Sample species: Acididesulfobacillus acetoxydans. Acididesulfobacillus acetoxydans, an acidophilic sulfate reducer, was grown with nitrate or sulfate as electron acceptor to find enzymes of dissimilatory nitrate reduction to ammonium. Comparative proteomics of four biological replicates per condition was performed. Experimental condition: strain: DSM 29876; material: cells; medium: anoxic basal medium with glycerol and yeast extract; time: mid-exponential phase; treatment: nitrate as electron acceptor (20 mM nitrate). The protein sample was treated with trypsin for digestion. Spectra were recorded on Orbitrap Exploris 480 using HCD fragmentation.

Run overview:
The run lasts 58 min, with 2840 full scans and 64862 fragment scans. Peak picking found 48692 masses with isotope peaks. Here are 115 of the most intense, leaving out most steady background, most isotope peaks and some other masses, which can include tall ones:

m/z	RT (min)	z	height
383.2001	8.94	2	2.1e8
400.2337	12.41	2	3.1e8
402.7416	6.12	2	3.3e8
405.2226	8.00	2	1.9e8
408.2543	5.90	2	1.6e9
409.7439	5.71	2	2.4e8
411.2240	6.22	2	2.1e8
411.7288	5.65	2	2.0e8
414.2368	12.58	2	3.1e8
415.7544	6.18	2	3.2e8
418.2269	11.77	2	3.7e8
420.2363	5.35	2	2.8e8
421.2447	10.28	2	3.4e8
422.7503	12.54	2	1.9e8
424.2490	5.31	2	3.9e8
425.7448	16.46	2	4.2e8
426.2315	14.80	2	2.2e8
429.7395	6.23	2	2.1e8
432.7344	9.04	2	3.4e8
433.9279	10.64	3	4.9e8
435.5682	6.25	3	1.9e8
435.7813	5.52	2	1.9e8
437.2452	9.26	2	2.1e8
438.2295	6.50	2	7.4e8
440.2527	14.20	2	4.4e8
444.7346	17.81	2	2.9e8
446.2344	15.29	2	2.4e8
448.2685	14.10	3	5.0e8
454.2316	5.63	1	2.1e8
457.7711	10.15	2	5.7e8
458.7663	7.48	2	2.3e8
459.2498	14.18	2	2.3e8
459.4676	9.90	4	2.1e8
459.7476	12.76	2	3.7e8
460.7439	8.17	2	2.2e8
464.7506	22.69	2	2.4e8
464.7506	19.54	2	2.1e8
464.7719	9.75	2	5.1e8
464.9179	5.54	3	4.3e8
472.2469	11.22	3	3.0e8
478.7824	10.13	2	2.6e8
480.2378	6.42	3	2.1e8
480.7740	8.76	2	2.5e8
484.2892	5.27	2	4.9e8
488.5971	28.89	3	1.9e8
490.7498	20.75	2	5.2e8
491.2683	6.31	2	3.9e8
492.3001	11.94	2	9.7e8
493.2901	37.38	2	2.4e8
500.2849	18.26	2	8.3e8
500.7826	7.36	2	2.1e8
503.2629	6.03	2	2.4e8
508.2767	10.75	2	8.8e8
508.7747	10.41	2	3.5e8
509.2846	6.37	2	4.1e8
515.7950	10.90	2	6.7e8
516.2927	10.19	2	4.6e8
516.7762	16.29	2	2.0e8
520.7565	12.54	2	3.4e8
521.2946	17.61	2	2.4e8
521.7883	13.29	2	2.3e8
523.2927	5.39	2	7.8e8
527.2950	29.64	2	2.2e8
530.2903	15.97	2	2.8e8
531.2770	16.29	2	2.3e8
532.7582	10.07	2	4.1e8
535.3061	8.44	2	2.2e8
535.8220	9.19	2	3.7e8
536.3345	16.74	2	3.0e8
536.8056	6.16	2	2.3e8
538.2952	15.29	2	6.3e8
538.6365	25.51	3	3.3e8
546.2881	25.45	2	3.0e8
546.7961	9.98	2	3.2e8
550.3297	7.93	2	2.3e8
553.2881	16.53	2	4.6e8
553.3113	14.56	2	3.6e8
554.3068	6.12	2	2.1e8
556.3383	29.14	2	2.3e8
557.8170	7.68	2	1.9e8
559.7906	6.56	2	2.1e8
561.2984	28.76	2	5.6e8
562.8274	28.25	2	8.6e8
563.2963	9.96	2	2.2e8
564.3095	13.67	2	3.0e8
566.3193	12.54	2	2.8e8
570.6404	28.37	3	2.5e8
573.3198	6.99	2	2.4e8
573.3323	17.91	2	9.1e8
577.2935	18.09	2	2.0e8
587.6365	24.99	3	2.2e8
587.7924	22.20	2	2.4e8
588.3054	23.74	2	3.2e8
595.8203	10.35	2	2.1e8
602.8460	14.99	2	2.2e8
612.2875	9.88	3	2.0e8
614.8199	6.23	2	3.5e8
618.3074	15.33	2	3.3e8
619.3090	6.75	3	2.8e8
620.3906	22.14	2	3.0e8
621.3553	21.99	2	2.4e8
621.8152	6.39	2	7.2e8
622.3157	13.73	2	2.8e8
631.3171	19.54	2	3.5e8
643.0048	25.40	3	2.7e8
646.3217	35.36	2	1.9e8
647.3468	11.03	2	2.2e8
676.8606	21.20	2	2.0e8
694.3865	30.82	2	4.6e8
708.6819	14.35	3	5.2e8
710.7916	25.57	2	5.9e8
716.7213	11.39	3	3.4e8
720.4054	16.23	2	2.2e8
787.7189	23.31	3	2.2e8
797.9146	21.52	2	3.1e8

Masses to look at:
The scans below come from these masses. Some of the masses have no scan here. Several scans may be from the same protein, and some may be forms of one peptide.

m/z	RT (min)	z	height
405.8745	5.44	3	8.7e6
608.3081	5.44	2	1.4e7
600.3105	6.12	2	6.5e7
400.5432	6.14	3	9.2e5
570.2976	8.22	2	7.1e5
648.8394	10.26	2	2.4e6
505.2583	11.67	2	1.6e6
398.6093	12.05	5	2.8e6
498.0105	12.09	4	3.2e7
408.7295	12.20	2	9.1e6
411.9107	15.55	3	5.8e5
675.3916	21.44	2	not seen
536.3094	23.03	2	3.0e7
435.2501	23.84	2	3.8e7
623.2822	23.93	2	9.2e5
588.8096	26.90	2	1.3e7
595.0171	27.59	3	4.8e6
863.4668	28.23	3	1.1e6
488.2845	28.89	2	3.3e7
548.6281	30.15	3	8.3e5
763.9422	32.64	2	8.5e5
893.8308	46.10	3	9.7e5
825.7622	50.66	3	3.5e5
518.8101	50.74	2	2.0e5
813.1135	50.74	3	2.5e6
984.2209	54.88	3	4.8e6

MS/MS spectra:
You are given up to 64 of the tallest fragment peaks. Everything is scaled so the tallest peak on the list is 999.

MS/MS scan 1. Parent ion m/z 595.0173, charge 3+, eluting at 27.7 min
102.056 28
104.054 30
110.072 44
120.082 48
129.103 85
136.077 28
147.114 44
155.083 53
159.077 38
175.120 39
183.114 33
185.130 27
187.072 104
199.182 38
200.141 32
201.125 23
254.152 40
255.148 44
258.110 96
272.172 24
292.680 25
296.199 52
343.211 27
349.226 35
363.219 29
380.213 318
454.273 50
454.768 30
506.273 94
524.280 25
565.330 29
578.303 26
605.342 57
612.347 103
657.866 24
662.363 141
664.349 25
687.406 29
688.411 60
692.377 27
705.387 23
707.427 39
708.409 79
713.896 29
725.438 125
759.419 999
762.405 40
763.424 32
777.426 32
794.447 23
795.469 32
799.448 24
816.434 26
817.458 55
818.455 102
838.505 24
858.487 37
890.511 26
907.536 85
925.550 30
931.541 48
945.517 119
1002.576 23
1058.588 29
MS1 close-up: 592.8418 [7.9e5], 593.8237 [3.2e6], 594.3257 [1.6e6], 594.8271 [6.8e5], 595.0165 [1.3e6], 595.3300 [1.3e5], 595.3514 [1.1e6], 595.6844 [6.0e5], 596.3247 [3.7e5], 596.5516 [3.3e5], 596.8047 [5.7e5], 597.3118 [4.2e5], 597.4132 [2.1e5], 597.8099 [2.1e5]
Interpreted peaks: 136.077 is immonium Y, 155.083 is PG internal, 175.120 is y1, 183.114 is IS-H2O internal, 185.130 is LA internal, 201.125 is IS internal, 254.152 is VPG internal, 255.148 is y2-NH3, 272.172 is y2, 343.211 is y3, 363.219 is b7(2+), 380.213 is y7(2+), 454.273 is b9-H2O(2+), 454.768 is b9-NH3(2+), 506.273 is y4, 524.280 is b5-NH3, 605.342 is y5, 612.347 is b6, 662.363 is y6, 707.427 is b7-H2O, 708.409 is b7-NH3, 725.438 is b7, 759.419 is y7, 838.505 is b8, 858.487 is y8, 907.536 is b9-H2O, 925.550 is b9, 945.517 is y9, 1058.588 is y10
ID: QKGNLALISVPGVYAPR
Estimated confidence: very strong
From: Protein FdrA (DEACI_1599, A0A8S0XB95)

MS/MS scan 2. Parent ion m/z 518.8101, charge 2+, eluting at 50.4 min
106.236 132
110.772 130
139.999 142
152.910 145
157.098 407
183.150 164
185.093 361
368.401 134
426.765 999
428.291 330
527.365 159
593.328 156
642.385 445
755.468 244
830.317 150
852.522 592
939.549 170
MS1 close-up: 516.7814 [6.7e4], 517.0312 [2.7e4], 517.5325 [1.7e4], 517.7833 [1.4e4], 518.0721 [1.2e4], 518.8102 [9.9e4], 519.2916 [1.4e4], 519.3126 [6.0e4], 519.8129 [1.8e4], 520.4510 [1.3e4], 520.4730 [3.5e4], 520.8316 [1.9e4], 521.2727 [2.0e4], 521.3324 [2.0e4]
Interpreted peaks: 157.098 is a2, 185.093 is b2, 426.765 is y8(2+), 428.291 is y4, 527.365 is y5, 593.328 is PLDVPA internal, 642.385 is y6, 755.468 is y7, 852.522 is y8, 939.549 is y9
ID: PSPLDVPAIK
Estimated confidence: very strong
From: Elongation factor G (fusA, A0A8S0W1Y7)

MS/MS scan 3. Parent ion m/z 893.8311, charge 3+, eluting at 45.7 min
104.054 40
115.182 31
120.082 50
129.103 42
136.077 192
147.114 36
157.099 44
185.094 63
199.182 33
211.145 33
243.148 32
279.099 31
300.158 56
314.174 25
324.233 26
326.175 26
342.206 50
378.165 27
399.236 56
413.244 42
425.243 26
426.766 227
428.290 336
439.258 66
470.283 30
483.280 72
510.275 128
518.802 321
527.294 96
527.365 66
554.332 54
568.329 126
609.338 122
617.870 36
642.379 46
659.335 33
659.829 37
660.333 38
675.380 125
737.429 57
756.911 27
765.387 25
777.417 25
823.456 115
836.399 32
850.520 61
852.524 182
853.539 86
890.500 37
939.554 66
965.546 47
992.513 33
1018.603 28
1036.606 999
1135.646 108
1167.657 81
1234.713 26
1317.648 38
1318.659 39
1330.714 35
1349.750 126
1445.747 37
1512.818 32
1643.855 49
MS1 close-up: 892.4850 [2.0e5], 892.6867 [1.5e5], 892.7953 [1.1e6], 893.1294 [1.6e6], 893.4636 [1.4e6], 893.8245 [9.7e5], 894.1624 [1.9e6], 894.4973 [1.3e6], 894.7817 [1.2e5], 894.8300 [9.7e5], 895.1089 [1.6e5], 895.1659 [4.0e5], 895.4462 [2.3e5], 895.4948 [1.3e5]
Relative to scan 2, this peptide measures about 1642.87 Da heavier. Shared peaks include scan 2's y4, y5, y6, y8, y8(2+) and y9.
Interpreted peaks: 104.054 is immonium M, 129.103 is y1-H2O, 136.077 is immonium Y, 147.114 is y1, 157.099 is GV internal, 185.094 is PS internal, 211.145 is PL internal, 243.148 is b2, 279.099 is DY internal, 300.158 is LDA internal, 314.174 is VVD internal, 326.175 is PLD internal, 342.206 is LLD internal, 378.165 is VDY internal, 399.236 is b4, 413.244 is LLDA internal, 425.243 is PLDV internal, 426.766 is y8(2+), 428.290 is y4, 439.258 is PLLD internal, 470.283 is y9(2+), 483.280 is b9(2+), 510.275 is b5-NH3, 518.802 is b10(2+), 527.294 is b5, 527.365 is y5, 568.329 is b11(2+), 617.870 is b12(2+), 642.379 is y6, 675.380 is b13(2+), 737.429 is b7, 756.911 is b14(2+), 850.520 is b8, 852.524 is y8, 939.554 is y9, 965.546 is b9, 1018.603 is y10-H2O, 1036.606 is y10, 1135.646 is b11, 1167.657 is y11, 1234.713 is b12, 1330.714 is y12, 1349.750 is b13, 1445.747 is y13, 1512.818 is b14, 1643.855 is b15
ID: NKGVQPLLDAVVDYMPSPLDVPAIK
Estimated confidence: strong
From: Elongation factor G (fusA, A0A8S0W1Y7)

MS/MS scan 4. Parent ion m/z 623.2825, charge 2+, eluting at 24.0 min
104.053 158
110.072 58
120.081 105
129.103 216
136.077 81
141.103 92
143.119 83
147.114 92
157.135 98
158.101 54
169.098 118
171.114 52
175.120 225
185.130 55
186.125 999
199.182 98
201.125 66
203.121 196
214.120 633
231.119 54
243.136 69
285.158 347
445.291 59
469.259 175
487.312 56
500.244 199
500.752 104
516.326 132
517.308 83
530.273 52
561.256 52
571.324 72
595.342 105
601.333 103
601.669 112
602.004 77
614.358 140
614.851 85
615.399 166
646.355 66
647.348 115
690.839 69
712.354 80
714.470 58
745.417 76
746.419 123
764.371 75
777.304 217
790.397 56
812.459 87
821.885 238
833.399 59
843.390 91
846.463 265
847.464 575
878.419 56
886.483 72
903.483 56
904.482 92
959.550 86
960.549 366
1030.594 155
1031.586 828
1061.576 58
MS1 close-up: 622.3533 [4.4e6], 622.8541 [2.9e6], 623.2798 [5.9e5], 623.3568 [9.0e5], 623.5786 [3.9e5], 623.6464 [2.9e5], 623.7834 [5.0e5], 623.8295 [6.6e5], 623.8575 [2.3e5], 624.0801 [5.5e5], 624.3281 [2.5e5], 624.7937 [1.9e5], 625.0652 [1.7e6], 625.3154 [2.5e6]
Interpreted peaks: 104.053 is immonium M, 120.081 is immonium F, 175.120 is y1, 469.259 is y3, 500.244 is y8(2+), 712.354 is y6, 777.304 is b7, 843.390 is y7
ID: MDRMGADFFR
Estimated confidence: strong
From: Elongation factor G (fusA, A0A8S0W1Y7)
Looks chimeric with: NVAITVEQLEK [z=2] - 147.114 is y1, 214.120 is b2, 285.158 is b3, 745.417 is y6, 846.463 is y7, 959.550 is y8

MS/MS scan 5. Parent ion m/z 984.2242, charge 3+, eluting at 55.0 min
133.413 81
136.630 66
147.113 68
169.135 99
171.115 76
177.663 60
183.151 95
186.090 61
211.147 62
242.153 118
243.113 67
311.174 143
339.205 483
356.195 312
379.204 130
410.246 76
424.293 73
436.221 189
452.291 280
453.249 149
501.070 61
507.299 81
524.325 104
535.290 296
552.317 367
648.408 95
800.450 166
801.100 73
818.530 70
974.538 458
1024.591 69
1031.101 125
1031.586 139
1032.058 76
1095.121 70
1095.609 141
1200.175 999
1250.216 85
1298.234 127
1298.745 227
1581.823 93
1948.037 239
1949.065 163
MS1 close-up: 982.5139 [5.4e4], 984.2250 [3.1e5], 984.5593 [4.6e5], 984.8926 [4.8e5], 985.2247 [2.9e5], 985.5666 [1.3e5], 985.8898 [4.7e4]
Interpreted peaks: 147.113 is y1, 171.115 is b2, 183.151 is PI-CO internal, 186.090 is AN internal, 211.147 is PI internal, 242.153 is b3, 311.174 is NPV internal, 339.205 is PIQ internal, 356.195 is b4, 379.204 is y3, 436.221 is b5-NH3, 452.291 is PIQL internal, 453.249 is b5, 524.325 is a6, 535.290 is b6-NH3, 552.317 is b6, 648.408 is PVPIQL internal, 974.538 is y18(2+), 1200.175 is y22(2+), 1298.234 is y24(2+), 1298.745 is y24(2+) 13C, 1581.823 is y14, 1948.037 is y18
ID: LGANPVPIQLPIGVEDSFKGIVDLVTMK
Estimated confidence: strong
From: Elongation factor G (fusA, A0A8S0W1Y7)

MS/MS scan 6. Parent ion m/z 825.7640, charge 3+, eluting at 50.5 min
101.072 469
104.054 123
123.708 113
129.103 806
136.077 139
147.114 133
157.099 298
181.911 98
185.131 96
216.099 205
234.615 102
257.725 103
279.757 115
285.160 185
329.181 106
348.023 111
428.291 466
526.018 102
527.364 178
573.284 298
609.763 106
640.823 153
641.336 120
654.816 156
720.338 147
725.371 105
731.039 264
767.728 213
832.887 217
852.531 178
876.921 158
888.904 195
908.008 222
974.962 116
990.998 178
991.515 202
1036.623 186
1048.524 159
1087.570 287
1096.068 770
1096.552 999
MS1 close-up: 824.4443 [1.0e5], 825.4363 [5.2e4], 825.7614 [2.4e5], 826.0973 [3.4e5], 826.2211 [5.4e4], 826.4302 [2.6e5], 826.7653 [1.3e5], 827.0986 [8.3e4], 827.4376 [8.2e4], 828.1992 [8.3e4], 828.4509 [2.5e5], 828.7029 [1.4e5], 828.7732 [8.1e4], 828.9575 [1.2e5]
Interpreted peaks: 101.072 is immonium Q, 104.054 is immonium M, 129.103 is a2, 136.077 is immonium Y, 147.114 is y1, 157.099 is b2, 185.131 is AI internal, 285.160 is b3, 428.291 is y4, 527.364 is y5, 852.531 is y8, 990.998 is y18(2+), 1036.623 is y10, 1087.570 is y20-NH3(2+), 1096.068 is y20(2+)
ID: GVQPLLDAVVDYMPSPLDVPAIK and a potassium ion in place of a proton (+37.956 Da), position not fixed by the fragments
Estimated confidence: weak
From: Elongation factor G (fusA, A0A8S0W1Y7), if the peptide is right

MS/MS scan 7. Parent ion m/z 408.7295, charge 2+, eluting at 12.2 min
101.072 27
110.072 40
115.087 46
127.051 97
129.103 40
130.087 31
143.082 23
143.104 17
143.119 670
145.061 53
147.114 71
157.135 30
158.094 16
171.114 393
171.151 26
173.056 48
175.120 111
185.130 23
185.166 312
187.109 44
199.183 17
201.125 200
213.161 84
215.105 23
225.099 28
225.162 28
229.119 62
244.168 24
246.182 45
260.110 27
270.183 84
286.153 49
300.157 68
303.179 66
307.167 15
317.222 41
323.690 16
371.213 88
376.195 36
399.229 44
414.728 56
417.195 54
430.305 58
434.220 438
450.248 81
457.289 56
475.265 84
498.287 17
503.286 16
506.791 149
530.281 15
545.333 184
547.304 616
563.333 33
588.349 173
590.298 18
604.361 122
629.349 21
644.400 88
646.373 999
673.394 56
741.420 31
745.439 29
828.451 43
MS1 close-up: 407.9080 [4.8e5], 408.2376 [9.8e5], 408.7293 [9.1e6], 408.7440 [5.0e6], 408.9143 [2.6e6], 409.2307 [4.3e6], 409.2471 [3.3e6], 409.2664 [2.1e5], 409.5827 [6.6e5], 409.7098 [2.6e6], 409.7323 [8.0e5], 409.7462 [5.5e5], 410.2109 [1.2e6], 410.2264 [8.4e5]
Interpreted peaks: 129.103 is y1-H2O, 130.087 is y1-NH3, 145.061 is a2, 147.114 is y1, 173.056 is b2, 246.182 is y2, 317.222 is y3, 371.213 is y7-H2O(2+), 430.305 is y4, 545.333 is y5, 644.400 is y6, 741.420 is y7-H2O
ID: GDVDLAVK
Estimated confidence: strong
From: MarR-type HTH domain (DEACI_0670, A0A8S0WW30)

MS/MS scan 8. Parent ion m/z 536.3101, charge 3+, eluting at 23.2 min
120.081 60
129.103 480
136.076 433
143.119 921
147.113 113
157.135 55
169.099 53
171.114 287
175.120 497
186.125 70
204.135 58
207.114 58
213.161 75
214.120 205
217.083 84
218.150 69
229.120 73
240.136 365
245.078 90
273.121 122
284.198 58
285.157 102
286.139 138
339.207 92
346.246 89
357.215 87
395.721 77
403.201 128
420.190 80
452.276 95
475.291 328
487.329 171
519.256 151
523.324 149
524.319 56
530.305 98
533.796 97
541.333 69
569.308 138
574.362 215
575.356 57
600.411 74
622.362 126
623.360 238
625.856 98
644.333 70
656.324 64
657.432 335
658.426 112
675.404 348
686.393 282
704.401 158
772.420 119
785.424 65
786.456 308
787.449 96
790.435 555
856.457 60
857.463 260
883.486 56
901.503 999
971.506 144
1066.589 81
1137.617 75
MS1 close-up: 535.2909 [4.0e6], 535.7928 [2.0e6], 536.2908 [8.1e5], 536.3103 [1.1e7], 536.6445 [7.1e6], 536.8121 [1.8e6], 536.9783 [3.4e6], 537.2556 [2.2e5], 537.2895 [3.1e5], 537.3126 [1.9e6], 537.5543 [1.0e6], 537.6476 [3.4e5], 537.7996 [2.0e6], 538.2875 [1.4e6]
Interpreted peaks: 129.103 is y1-H2O, 136.076 is immonium Y, 147.113 is y1, 218.150 is y2, 240.136 is b2-H2O, 284.198 is VLA internal, 339.207 is b3-H2O, 346.246 is y3, 357.215 is b3, 395.721 is y7(2+), 475.291 is y4, 523.324 is b5-H2O, 530.305 is parent-H2O(3+), 533.796 is y9(2+), 541.333 is b5, 569.308 is y10(2+), 574.362 is y5, 625.856 is y11(2+), 675.404 is y6, 686.393 is b6-H2O, 704.401 is b6, 772.420 is y7-H2O, 790.435 is y7, 1066.589 is y9, 1137.617 is y10
ID: EKVLAYLDTVEKAK
Estimated confidence: very strong
From: MarR-type HTH domain (DEACI_0670, A0A8S0WW30)
Looks chimeric with: VNAYFTGLGK [z=2] - 204.135 is y2, 214.120 is b2, 285.157 is b3, 622.362 is y6, 785.424 is y7, 856.457 is y8

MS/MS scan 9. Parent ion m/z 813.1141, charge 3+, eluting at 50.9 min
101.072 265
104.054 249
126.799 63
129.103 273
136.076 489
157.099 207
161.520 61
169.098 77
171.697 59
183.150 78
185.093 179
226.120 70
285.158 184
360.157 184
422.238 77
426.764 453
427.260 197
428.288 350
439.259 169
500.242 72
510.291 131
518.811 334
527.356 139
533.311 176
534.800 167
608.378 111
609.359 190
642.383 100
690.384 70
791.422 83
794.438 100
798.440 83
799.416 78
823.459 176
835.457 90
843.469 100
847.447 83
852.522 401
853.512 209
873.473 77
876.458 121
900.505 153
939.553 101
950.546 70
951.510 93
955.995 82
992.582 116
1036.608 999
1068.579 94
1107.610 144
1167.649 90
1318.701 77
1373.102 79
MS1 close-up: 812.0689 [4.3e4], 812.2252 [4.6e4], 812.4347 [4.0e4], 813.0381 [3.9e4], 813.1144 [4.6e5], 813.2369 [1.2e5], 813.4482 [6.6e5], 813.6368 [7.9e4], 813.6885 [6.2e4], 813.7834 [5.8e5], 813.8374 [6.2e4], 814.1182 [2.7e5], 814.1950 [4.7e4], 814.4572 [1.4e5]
Compared with scan 3, the neutral mass is about 242.15 Da lighter. The peaks in common include that scan's y4, y5, y6, y8, y8(2+), y9, y10 and y11. Moved by the same mass: scan 3's b8 to 608.378 (b6 here), b12 to 992.582 (b10 here), b13 to 1107.610 (b11 here).
Interpreted peaks: 101.072 is immonium Q, 104.054 is immonium M, 129.103 is a2, 136.076 is immonium Y, 157.099 is b2, 169.098 is PA internal, 185.093 is PS internal, 226.120 is QP internal, 285.158 is b3, 426.764 is y8(2+), 428.288 is y4, 439.259 is PLLD internal, 510.291 is y10-NH3(2+), 518.811 is y10(2+), 527.356 is y5, 608.378 is b6, 609.359 is PLLDAV internal, 642.383 is y6, 794.438 is b8, 852.522 is y8, 939.553 is y9, 992.582 is b10, 1036.608 is y10, 1068.579 is y20-NH3(2+), 1107.610 is b11, 1167.649 is y11
ID: GVQPLLDAVVDYMPSPLDVPAIK
Estimated confidence: very strong
From: Elongation factor G (fusA, A0A8S0W1Y7)

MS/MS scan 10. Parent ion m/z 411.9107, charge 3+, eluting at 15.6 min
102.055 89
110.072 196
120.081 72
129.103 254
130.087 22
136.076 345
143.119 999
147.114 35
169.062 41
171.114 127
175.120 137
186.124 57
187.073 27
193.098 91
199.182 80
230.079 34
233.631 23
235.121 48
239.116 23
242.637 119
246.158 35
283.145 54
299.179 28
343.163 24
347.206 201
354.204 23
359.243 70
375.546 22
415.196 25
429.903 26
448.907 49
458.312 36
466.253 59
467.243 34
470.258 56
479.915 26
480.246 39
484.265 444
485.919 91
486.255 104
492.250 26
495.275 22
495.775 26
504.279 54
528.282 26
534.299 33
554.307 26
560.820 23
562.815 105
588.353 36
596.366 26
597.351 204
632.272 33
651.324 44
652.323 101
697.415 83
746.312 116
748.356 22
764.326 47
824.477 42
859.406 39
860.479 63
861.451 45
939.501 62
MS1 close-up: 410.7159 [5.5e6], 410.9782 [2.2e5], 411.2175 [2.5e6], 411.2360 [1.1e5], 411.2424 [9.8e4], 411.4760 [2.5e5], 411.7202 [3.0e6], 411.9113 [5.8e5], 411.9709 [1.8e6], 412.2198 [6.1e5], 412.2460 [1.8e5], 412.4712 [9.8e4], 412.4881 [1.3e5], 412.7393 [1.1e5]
Interpreted peaks: 110.072 is immonium H, 120.081 is immonium F, 129.103 is y1-H2O, 130.087 is y1-NH3, 136.076 is immonium Y, 147.114 is y1, 199.182 is a2, 495.275 is y8-H2O(2+), 495.775 is y8-H2O(2+) 13C, 504.279 is y8(2+), 560.820 is y9(2+), 596.366 is y5, 697.415 is y6, 860.479 is y7
ID: ILFYTGRVHK
Estimated confidence: very strong
From: Elongation factor G (fusA, A0A8S0W1Y7)
Looks chimeric with: GIEGYGKDNILHTAR [z=4] - 171.114 is b2, 175.120 is y1, 246.158 is y2, 347.206 is y3, 484.265 is y4, 597.351 is y5, 824.477 is y7, 939.501 is y8

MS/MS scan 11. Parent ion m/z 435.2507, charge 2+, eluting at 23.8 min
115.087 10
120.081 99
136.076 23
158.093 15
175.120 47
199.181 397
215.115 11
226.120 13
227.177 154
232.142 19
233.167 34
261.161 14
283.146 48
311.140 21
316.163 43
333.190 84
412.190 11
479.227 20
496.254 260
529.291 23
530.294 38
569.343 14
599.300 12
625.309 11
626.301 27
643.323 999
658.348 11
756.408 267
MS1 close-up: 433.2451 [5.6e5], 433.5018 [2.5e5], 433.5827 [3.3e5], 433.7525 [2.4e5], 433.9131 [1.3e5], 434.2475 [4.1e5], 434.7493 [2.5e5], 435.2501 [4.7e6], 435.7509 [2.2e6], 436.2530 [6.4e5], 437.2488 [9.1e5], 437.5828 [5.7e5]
Against scan 10, this peptide measures about 364.22 Da lighter. Moved by the same mass: that scan's y5 to 232.142 (y2 here), y6 to 333.190 (y3 here), y7 to 496.254 (y4 here).
Interpreted peaks: 120.081 is immonium F, 136.076 is immonium Y, 158.093 is y1-NH3, 175.120 is y1, 199.181 is a2, 215.115 is y2-NH3, 227.177 is b2, 232.142 is y2, 233.167 is LF-CO internal, 261.161 is LF internal, 283.146 is FY-CO internal, 311.140 is FY internal, 316.163 is y3-NH3, 333.190 is y3, 412.190 is FYT internal, 479.227 is y4-NH3, 496.254 is y4, 625.309 is y5-H2O, 626.301 is y5-NH3, 643.323 is y5, 756.408 is y6
ID: ILFYTGR
Estimated confidence: very strong
From: Elongation factor G (fusA, A0A8S0W1Y7)

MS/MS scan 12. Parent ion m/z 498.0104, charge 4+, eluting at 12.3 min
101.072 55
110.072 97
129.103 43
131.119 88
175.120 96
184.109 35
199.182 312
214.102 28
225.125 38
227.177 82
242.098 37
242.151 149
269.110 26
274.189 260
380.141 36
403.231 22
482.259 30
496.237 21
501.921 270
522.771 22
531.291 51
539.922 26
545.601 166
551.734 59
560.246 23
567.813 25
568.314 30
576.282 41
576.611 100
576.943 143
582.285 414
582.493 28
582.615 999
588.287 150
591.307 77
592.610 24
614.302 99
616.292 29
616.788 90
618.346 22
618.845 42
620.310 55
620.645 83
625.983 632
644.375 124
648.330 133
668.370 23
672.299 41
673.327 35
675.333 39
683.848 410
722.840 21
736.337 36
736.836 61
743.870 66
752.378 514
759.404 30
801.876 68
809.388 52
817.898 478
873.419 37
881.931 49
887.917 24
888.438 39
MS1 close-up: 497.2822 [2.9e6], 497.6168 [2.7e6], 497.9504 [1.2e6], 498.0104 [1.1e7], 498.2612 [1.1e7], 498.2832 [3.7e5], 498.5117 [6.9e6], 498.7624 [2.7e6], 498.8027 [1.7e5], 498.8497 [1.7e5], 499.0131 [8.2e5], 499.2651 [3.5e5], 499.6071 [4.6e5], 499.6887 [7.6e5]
Interpreted peaks: 101.072 is immonium Q, 110.072 is immonium H, 175.120 is y1, 199.182 is a2, 227.177 is b2, 242.151 is LQ internal, 269.110 is MH internal, 274.189 is y2, 403.231 is y3, 501.921 is y12(3+), 531.291 is y4, 545.601 is y13(3+), 588.287 is y14(3+), 591.307 is y9(2+), 625.983 is y15(3+), 644.375 is y5, 648.330 is y10(2+), 673.327 is b11(2+), 675.333 is y11-NH3(2+), 683.848 is y11(2+), 743.870 is y12-NH3(2+), 752.378 is y12(2+), 759.404 is y6, 809.388 is y13-NH3(2+), 817.898 is y13(2+), 873.419 is y14-NH3(2+), 881.931 is y14(2+), 888.438 is y7
ID: ILQMHANHREDIQEVR
Estimated confidence: very strong
From: Elongation factor G (fusA, A0A8S0W1Y7)

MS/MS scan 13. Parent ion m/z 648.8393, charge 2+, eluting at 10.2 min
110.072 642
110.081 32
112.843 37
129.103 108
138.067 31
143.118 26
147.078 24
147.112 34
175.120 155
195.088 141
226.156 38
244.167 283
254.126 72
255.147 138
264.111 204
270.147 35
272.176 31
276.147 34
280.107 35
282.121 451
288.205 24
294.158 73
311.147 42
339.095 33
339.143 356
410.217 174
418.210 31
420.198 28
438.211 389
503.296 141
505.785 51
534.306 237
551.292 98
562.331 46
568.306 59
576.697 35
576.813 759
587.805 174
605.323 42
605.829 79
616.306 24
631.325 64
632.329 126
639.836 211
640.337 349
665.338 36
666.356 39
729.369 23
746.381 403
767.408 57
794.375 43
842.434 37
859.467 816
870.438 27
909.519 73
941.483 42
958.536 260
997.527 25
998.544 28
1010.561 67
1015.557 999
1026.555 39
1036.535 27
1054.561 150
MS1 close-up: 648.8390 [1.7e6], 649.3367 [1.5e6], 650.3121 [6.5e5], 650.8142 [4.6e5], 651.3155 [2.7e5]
Interpreted peaks: 110.072 is immonium H, 175.120 is y1, 195.088 is GH internal, 254.126 is a3, 264.111 is b3-H2O, 282.121 is b3, 288.205 is y2, 294.158 is HGV internal, 311.147 is a4, 339.143 is b4, 410.217 is a5, 420.198 is b5-H2O, 438.211 is b5, 503.296 is y4, 551.292 is b6, 576.813 is y10(2+), 605.323 is y11(2+), 639.836 is parent-H2O(2+), 665.338 is b7, 746.381 is y6, 794.375 is b8, 842.434 is y7-NH3, 859.467 is y7, 958.536 is y8, 1015.557 is y9
ID: SGHGVLNESQIR
Estimated confidence: very strong
From: RmlC-like jelly roll fold (DEACI_2561, A0A8S0X5S4)

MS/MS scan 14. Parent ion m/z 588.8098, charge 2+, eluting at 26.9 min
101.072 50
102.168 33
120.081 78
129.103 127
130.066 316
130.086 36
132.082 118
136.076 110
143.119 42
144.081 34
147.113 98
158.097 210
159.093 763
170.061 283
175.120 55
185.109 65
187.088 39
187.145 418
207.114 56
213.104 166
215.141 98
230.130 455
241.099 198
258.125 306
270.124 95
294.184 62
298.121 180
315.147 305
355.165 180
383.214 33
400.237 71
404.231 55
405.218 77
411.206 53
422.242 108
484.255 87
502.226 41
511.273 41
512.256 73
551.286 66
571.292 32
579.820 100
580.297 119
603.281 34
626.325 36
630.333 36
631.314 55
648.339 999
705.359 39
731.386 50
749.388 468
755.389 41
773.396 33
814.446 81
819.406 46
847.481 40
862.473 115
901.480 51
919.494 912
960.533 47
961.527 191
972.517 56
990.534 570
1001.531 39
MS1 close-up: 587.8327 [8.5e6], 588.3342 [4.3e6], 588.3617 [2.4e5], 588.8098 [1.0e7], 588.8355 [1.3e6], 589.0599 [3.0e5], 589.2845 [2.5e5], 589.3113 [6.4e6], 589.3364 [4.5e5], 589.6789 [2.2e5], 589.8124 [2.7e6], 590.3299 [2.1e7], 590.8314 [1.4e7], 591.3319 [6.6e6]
Interpreted peaks: 101.072 is immonium Q, 120.081 is immonium F, 129.103 is y1-H2O, 130.086 is y1-NH3, 147.113 is y1, 159.093 is immonium W, 187.145 is LT-CO internal, 215.141 is LT internal, 230.130 is a2, 258.125 is b2, 294.184 is y2, 315.147 is b3, 355.165 is PEQ internal, 404.231 is y3-H2O, 405.218 is y3-NH3, 422.242 is y3, 511.273 is b5-H2O, 551.286 is y4, 580.297 is parent-NH3(2+), 630.333 is y5-H2O, 631.314 is y5-NH3, 648.339 is y5, 749.388 is y6, 862.473 is y7, 901.480 is y8-H2O, 919.494 is y8, 972.517 is y9-H2O, 990.534 is y9
ID: WAGLTPEQFK
Estimated confidence: very strong
From: Haloacid dehalogenase domain protein hydrolase (DEACI_1653, A0A8S0X4Q8)

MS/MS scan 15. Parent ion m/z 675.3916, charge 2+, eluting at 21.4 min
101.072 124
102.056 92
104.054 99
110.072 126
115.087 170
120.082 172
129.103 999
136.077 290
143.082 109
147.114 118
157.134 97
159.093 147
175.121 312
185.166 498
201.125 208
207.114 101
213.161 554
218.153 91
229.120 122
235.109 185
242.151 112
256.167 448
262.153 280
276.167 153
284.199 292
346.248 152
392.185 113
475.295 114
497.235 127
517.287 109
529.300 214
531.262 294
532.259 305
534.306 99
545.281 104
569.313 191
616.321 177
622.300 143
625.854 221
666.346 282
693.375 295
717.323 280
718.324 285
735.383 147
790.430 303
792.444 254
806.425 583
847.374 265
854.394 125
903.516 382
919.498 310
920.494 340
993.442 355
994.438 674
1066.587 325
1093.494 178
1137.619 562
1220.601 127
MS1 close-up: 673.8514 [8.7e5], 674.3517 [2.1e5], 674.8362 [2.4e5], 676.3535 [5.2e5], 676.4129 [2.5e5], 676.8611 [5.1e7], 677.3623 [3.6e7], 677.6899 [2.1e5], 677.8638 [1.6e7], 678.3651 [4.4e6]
Relative to scan 8, the neutral mass is about 257.14 Da lighter. The peaks in common include that scan's y2, y3, y4, y7, y9, y10, y10(2+) and y11(2+). Shifted by that mass: scan 8's b5 to 284.199 (b3 here).
Interpreted peaks: 102.056 is immonium E, 129.103 is y1-H2O, 136.077 is immonium Y, 147.114 is y1, 185.166 is a2, 201.125 is y2-NH3, 213.161 is b2, 218.153 is y2, 284.199 is b3, 346.248 is y3, 392.185 is YLD internal, 475.295 is y4, 569.313 is y10(2+), 625.854 is y11(2+), 790.430 is y7, 903.516 is y8, 1066.587 is y9, 1137.619 is y10
ID: VLAYLDTVEKAK
Estimated confidence: very strong
From: MarR-type HTH domain (DEACI_0670, A0A8S0WW30)

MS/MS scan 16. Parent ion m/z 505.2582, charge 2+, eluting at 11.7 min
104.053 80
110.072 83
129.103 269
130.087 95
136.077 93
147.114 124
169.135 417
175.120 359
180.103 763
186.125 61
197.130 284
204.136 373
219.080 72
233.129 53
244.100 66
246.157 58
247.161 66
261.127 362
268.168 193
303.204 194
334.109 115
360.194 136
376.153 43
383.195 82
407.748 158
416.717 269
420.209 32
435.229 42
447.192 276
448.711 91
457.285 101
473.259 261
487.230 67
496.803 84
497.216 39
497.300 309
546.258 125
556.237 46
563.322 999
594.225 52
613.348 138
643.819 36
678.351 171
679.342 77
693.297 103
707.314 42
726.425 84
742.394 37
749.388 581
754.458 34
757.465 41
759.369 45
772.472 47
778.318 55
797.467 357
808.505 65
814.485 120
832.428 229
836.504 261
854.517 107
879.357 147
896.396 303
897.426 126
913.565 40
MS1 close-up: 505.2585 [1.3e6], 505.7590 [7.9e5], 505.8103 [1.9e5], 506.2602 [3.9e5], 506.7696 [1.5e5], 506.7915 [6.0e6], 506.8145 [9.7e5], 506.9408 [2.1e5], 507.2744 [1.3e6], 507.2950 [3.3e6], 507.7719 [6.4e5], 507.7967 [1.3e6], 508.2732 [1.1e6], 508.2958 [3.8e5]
Interpreted peaks: 104.053 is immonium M, 129.103 is y1-H2O, 130.087 is y1-NH3, 136.077 is immonium Y, 147.114 is y1, 186.125 is y2-H2O, 197.130 is b2-CH4SO, 204.136 is y2, 261.127 is b2, 268.168 is b3-CH4SO, 303.204 is y3, 334.109 is M[Oxidation]AD internal, 360.194 is PYV internal, 376.153 is DPY internal, 383.195 is b4-CH4SO, 416.717 is y8-CH4SO(2+), 447.192 is b4, 448.711 is y8(2+), 473.259 is parent-CH4SO(2+), 563.322 is y5, 678.351 is y6, 707.314 is b6, 749.388 is y7, 832.428 is y8-CH4SO
ID: IM[Oxidation]ADPYVGK
Estimated confidence: very strong
From: Elongation factor G (fusA, A0A8S0W1Y7)

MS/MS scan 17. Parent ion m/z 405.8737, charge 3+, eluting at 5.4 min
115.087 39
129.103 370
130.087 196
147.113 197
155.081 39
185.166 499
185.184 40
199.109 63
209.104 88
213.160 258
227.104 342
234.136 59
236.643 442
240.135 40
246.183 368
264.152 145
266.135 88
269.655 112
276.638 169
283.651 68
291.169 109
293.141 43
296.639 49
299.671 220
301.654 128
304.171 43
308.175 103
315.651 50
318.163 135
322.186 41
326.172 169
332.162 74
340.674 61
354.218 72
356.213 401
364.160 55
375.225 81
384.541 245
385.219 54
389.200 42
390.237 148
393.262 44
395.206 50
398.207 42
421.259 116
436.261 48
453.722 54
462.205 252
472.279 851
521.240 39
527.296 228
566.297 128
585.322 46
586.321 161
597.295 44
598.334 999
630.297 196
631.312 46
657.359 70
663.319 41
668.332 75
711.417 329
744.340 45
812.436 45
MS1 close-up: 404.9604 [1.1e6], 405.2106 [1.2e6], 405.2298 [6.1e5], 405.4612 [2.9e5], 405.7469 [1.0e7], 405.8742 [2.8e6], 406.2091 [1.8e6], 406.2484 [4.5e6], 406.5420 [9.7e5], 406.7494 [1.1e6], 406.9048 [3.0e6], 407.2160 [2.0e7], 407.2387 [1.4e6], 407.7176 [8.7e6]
Interpreted peaks: 129.103 is y1-H2O, 130.087 is y1-NH3, 147.113 is y1, 236.643 is y4(2+), 246.183 is y2, 315.651 is b6(2+), 326.172 is PEV internal, 354.218 is KGPA internal, 364.160 is b7-NH3(2+), 375.225 is y3, 384.541 is parent-CH4SO(3+), 398.207 is b4-CH4SO, 462.205 is b4, 472.279 is y4, 566.297 is b6-CH4SO, 586.321 is y5, 630.297 is b6, 657.359 is y6, 744.340 is b7
ID: M[Oxidation]EKGPANPEVK
Estimated confidence: very strong
From: MarR-type HTH domain (DEACI_0670, A0A8S0WW30)
Looks chimeric with: VLAHVSGK [z=2] - 213.160 is b2, 291.169 is y3, 390.237 is y4, 421.259 is b4, 527.296 is y5, 598.334 is y6, 711.417 is y7

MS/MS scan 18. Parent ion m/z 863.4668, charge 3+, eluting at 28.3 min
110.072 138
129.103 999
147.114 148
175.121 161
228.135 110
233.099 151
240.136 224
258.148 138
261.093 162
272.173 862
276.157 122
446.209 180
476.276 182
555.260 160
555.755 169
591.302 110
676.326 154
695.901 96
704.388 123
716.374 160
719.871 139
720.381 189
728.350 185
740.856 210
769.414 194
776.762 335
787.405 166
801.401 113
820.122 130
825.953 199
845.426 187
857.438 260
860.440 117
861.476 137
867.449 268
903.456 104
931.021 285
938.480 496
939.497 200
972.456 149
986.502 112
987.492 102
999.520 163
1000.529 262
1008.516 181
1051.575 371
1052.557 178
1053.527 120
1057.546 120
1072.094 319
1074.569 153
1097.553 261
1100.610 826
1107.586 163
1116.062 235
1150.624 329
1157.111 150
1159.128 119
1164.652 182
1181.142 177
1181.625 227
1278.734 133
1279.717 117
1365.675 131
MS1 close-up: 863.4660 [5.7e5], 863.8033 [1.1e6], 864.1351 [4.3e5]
Interpreted peaks: 129.103 is y1-H2O, 147.114 is y1, 233.099 is a2, 258.148 is y2-H2O, 261.093 is b2, 276.157 is y2, 446.209 is b4, 476.276 is y4, 591.302 is y5, 704.388 is y6, 719.871 is b13(2+), 728.350 is b7, 769.414 is b14(2+), 825.953 is b15(2+), 861.476 is b16(2+), 867.449 is y7, 931.021 is y16(2+), 938.480 is y8, 1051.575 is y9, 1053.527 is b10, 1072.094 is y19(2+), 1100.610 is y20(2+), 1107.586 is b20(2+), 1150.624 is y10, 1157.111 is b21(2+), 1164.652 is y21(2+), 1181.625 is b11, 1278.734 is y11
ID: MEKGPANPEVKEKVLAYLDTVEK
Estimated confidence: very strong
From: MarR-type HTH domain (DEACI_0670, A0A8S0WW30)

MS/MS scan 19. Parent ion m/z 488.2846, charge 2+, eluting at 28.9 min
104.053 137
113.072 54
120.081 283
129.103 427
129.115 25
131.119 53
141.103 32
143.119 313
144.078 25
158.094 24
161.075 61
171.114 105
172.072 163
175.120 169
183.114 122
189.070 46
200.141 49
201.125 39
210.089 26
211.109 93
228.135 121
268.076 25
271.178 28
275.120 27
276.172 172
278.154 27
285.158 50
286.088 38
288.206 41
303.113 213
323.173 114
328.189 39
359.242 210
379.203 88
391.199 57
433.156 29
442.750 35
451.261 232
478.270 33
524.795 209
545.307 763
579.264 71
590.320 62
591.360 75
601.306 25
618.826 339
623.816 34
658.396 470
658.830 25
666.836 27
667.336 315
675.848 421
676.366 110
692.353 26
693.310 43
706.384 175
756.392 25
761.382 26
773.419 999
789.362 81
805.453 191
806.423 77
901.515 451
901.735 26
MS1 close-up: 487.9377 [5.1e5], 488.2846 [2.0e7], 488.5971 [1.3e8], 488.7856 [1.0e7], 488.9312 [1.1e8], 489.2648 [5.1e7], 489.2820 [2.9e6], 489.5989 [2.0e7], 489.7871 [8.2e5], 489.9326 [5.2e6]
Interpreted peaks: 104.053 is immonium M, 129.103 is y1-H2O, 143.119 is a2, 171.114 is b2, 278.154 is y2, 328.189 is IVD internal, 379.203 is y3, 451.261 is y8-NH3(2+), 478.270 is y4, 591.360 is y5, 706.384 is y6, 805.453 is y7, 901.515 is y8-NH3
ID: GIVDLVTMK
Estimated confidence: very strong
From: Elongation factor G (fusA, A0A8S0W1Y7)
Looks chimeric with: INGMFKDIGEALR [z=3] - 175.120 is y1, 228.135 is b2, 285.158 is b3, 288.206 is y2, 359.242 is y3, 545.307 is y5, 658.396 is y6, 773.419 is y7

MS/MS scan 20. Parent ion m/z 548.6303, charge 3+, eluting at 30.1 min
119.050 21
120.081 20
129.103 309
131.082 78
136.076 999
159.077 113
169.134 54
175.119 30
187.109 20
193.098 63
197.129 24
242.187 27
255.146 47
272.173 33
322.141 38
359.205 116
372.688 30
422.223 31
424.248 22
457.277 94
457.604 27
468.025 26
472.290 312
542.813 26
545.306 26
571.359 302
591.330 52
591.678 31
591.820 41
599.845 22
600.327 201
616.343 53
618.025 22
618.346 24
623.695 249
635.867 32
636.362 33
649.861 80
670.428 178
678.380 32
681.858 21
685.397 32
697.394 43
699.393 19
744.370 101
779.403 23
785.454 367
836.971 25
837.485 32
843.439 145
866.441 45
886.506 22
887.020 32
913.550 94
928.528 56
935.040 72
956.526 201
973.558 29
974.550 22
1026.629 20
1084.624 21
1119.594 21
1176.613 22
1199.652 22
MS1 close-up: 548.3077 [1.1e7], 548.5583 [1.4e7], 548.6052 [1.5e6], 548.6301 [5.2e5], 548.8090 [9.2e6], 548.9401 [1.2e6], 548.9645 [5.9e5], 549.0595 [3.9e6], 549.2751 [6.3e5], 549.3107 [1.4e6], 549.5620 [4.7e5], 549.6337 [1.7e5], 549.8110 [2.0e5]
Interpreted peaks: 120.081 is immonium F, 136.076 is immonium Y, 175.119 is y1, 197.129 is b2-CH4SO, 636.362 is y5-NH3
ID: IM[Oxidation]ADPYVGKLAFFR
Estimated confidence: weak
From: Elongation factor G (fusA, A0A8S0W1Y7), if the peptide is right
Looks chimeric with: TGYPVFRDEVLKDVVLSPR [z=4] - 159.077 is b2, 272.173 is y2, 322.141 is b3, 359.205 is y3, 472.290 is y4, 571.359 is y5, 670.428 is y6, 785.454 is y7, 913.550 is y8, 1026.629 is y9

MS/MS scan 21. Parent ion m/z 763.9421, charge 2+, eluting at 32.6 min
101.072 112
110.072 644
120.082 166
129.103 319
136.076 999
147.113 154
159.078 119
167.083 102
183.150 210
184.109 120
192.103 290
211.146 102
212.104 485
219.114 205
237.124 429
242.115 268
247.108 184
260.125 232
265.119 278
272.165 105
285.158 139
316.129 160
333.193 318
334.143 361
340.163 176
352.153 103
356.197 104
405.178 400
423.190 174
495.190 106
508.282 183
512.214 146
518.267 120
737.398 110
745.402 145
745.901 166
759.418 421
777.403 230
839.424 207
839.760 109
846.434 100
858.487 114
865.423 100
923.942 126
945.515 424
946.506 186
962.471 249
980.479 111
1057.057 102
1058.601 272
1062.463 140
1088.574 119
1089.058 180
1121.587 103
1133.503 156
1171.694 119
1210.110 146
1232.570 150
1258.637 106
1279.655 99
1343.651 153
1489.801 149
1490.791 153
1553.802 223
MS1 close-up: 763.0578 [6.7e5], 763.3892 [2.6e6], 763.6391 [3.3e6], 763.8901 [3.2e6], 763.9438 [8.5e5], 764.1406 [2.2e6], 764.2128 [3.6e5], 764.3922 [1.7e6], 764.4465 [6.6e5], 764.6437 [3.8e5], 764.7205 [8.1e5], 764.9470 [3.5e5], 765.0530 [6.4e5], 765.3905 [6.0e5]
Compared with scan 1, this peptide measures about 256.16 Da lighter. Shared peaks include scan 1's y7, y8, y9 and y10. Moved by the same mass: that scan's b6 to 356.197 (b4 here).
Interpreted peaks: 136.076 is immonium Y, 285.158 is b3, 356.197 is b4, 759.418 is y7, 858.487 is y8, 945.515 is y9, 1058.601 is y10, 1171.694 is y11
ID: GNLALISVPGVYAPR
Estimated confidence: strong
From: Protein FdrA (DEACI_1599, A0A8S0XB95)
Looks chimeric with: YTSALPNQGDLSLHPIGTGPFM[Oxidation]FKEWK [z=4] - 147.113 is y1, 265.119 is b2, 333.193 is y2, 352.153 is b3, 423.190 is b4, 737.398 is y5, 1343.651 is y11

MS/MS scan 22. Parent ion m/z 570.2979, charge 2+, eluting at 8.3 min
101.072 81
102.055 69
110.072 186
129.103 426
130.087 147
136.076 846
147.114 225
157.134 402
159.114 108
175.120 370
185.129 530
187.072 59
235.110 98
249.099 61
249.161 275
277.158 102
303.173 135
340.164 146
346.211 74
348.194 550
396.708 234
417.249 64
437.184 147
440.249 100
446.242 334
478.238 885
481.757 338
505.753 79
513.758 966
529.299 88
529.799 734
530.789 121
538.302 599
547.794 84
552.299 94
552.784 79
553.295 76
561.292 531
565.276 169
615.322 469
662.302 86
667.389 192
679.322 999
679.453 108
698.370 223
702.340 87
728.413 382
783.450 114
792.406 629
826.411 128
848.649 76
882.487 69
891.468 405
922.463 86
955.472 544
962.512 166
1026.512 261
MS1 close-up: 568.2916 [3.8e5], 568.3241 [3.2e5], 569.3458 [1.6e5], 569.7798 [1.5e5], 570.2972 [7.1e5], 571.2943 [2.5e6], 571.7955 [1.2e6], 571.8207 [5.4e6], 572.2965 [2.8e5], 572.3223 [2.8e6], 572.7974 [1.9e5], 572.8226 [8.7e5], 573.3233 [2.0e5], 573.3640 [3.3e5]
Interpreted peaks: 136.076 is immonium Y, 157.134 is a2, 175.120 is y1, 185.129 is b2, 235.110 is AY internal, 249.161 is YI-CO internal, 277.158 is YI internal, 340.164 is y5(2+), 348.194 is b3, 396.708 is y6(2+), 437.184 is y3, 446.242 is y7-CH4SO(2+), 478.238 is y7(2+), 481.757 is y8-CH4SO(2+), 513.758 is y8(2+), 538.302 is parent-CH4SO(2+), 561.292 is parent-H2O(2+), 565.276 is y4, 615.322 is y5-CH4SO, 662.302 is y5-NH3, 679.322 is y5, 728.413 is y6-CH4SO, 792.406 is y6, 891.468 is y7-CH4SO, 955.472 is y7, 962.512 is y8-CH4SO, 1026.512 is y8
ID: IAYINKM[Oxidation]DR
Estimated confidence: very strong
From: Elongation factor G (fusA, A0A8S0W1Y7)
Looks chimeric with: EGASQHLAAGAK [z=2] - 147.114 is y1, 187.072 is b2, 346.211 is y4, 417.249 is y5, 667.389 is y7, 882.487 is y9

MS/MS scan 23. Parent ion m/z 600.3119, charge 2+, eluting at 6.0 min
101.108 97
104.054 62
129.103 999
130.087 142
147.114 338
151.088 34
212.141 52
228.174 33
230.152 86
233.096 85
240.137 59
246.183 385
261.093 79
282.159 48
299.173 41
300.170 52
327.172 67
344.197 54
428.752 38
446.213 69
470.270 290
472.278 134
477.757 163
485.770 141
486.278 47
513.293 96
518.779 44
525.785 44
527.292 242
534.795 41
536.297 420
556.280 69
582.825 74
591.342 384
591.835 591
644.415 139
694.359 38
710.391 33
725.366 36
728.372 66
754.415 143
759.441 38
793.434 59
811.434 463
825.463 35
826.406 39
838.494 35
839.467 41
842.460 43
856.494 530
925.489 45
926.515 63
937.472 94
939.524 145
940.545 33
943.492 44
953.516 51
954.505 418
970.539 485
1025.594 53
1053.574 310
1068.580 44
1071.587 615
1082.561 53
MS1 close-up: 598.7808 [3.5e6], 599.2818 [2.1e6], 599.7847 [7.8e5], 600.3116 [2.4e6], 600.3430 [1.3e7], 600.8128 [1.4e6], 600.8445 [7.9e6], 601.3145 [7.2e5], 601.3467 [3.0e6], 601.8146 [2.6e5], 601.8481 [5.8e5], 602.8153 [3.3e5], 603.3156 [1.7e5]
Compared with scan 17, the neutral mass is about 15.99 Da lighter. The peaks in common include that scan's y1, y2 and y4. Moved by the same mass: that scan's b4 to 446.213.
Interpreted peaks: 101.108 is immonium K, 104.054 is immonium M, 129.103 is y1-H2O, 130.087 is y1-NH3, 147.114 is y1, 228.174 is y2-H2O, 233.096 is a2, 246.183 is y2, 261.093 is b2, 446.213 is b4, 470.270 is y9(2+), 472.278 is y4, 525.785 is y10-H2O(2+), 534.795 is y10(2+), 754.415 is y7, 793.434 is y8-H2O, 811.434 is y8, 939.524 is y9, 1068.580 is y10
ID: MEKGPANPEVK
Estimated confidence: very strong
From: MarR-type HTH domain (DEACI_0670, A0A8S0WW30)

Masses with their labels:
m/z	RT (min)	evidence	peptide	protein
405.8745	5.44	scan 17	M[Oxidation]EKGPANPEVK	MarR-type HTH domain (A0A8S0WW30)
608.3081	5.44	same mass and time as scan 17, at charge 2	M[Oxidation]EKGPANPEVK	MarR-type HTH domain (A0A8S0WW30)
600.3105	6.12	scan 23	MEKGPANPEVK	MarR-type HTH domain (A0A8S0WW30)
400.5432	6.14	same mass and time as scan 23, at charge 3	MEKGPANPEVK	MarR-type HTH domain (A0A8S0WW30)
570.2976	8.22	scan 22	IAYINKM[Oxidation]DR	fusA
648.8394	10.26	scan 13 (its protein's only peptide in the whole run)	SGHGVLNESQIR	RmlC-like jelly roll fold (A0A8S0X5S4) (rests on one peptide)
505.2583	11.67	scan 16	IM[Oxidation]ADPYVGK	fusA
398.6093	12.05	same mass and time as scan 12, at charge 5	ILQMHANHREDIQEVR	fusA
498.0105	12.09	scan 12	ILQMHANHREDIQEVR	fusA
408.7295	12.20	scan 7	GDVDLAVK	MarR-type HTH domain (A0A8S0WW30)
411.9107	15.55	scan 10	ILFYTGRVHK	fusA
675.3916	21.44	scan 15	VLAYLDTVEKAK	MarR-type HTH domain (A0A8S0WW30)
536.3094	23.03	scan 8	EKVLAYLDTVEKAK	MarR-type HTH domain (A0A8S0WW30)
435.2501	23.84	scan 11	ILFYTGR	fusA
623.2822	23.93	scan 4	MDRMGADFFR	fusA
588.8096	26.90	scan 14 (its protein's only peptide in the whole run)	WAGLTPEQFK	Haloacid dehalogenase domain protein hydrolase (A0A8S0X4Q8) (rests on one peptide)
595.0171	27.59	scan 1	QKGNLALISVPGVYAPR	Protein FdrA (A0A8S0XB95)
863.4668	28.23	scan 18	MEKGPANPEVKEKVLAYLDTVEK	MarR-type HTH domain (A0A8S0WW30)
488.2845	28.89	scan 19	GIVDLVTMK	fusA
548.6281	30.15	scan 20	IM[Oxidation]ADPYVGKLAFFR (uncertain)	fusA, if the peptide is right
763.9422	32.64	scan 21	GNLALISVPGVYAPR	Protein FdrA (A0A8S0XB95)
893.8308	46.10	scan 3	NKGVQPLLDAVVDYMPSPLDVPAIK	fusA
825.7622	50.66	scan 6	GVQPLLDAVVDYMPSPLDVPAIK + a potassium ion in place of a proton (+37.956 Da) (site open) (only a guess)	fusA, if the peptide is right
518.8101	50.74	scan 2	PSPLDVPAIK	fusA
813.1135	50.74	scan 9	GVQPLLDAVVDYMPSPLDVPAIK	fusA
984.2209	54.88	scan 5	LGANPVPIQLPIGVEDSFKGIVDLVTMK	fusA

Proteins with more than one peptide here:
- Scans 1 and 21: 2 peptides of Protein FdrA (DEACI_1599, A0A8S0XB95). These scans cover residues 111-127 of its 516 residues.
- Scans 2, 3, 4, 5, 9, 10, 11, 12, 16, 19 and 22: 11 peptides of Elongation factor G (fusA, A0A8S0W1Y7). These scans cover residues 30-39, 131-146, 155-182, 264-288, 315-323 and 354-369 of its 692 residues. Scans 6 and 20 may belong here too.
- Scans 7, 8, 15, 17, 18 and 23: 5 peptides of MarR-type HTH domain (DEACI_0670, A0A8S0WW30). These scans cover residues 1-25 and 38-45 of its 73 residues.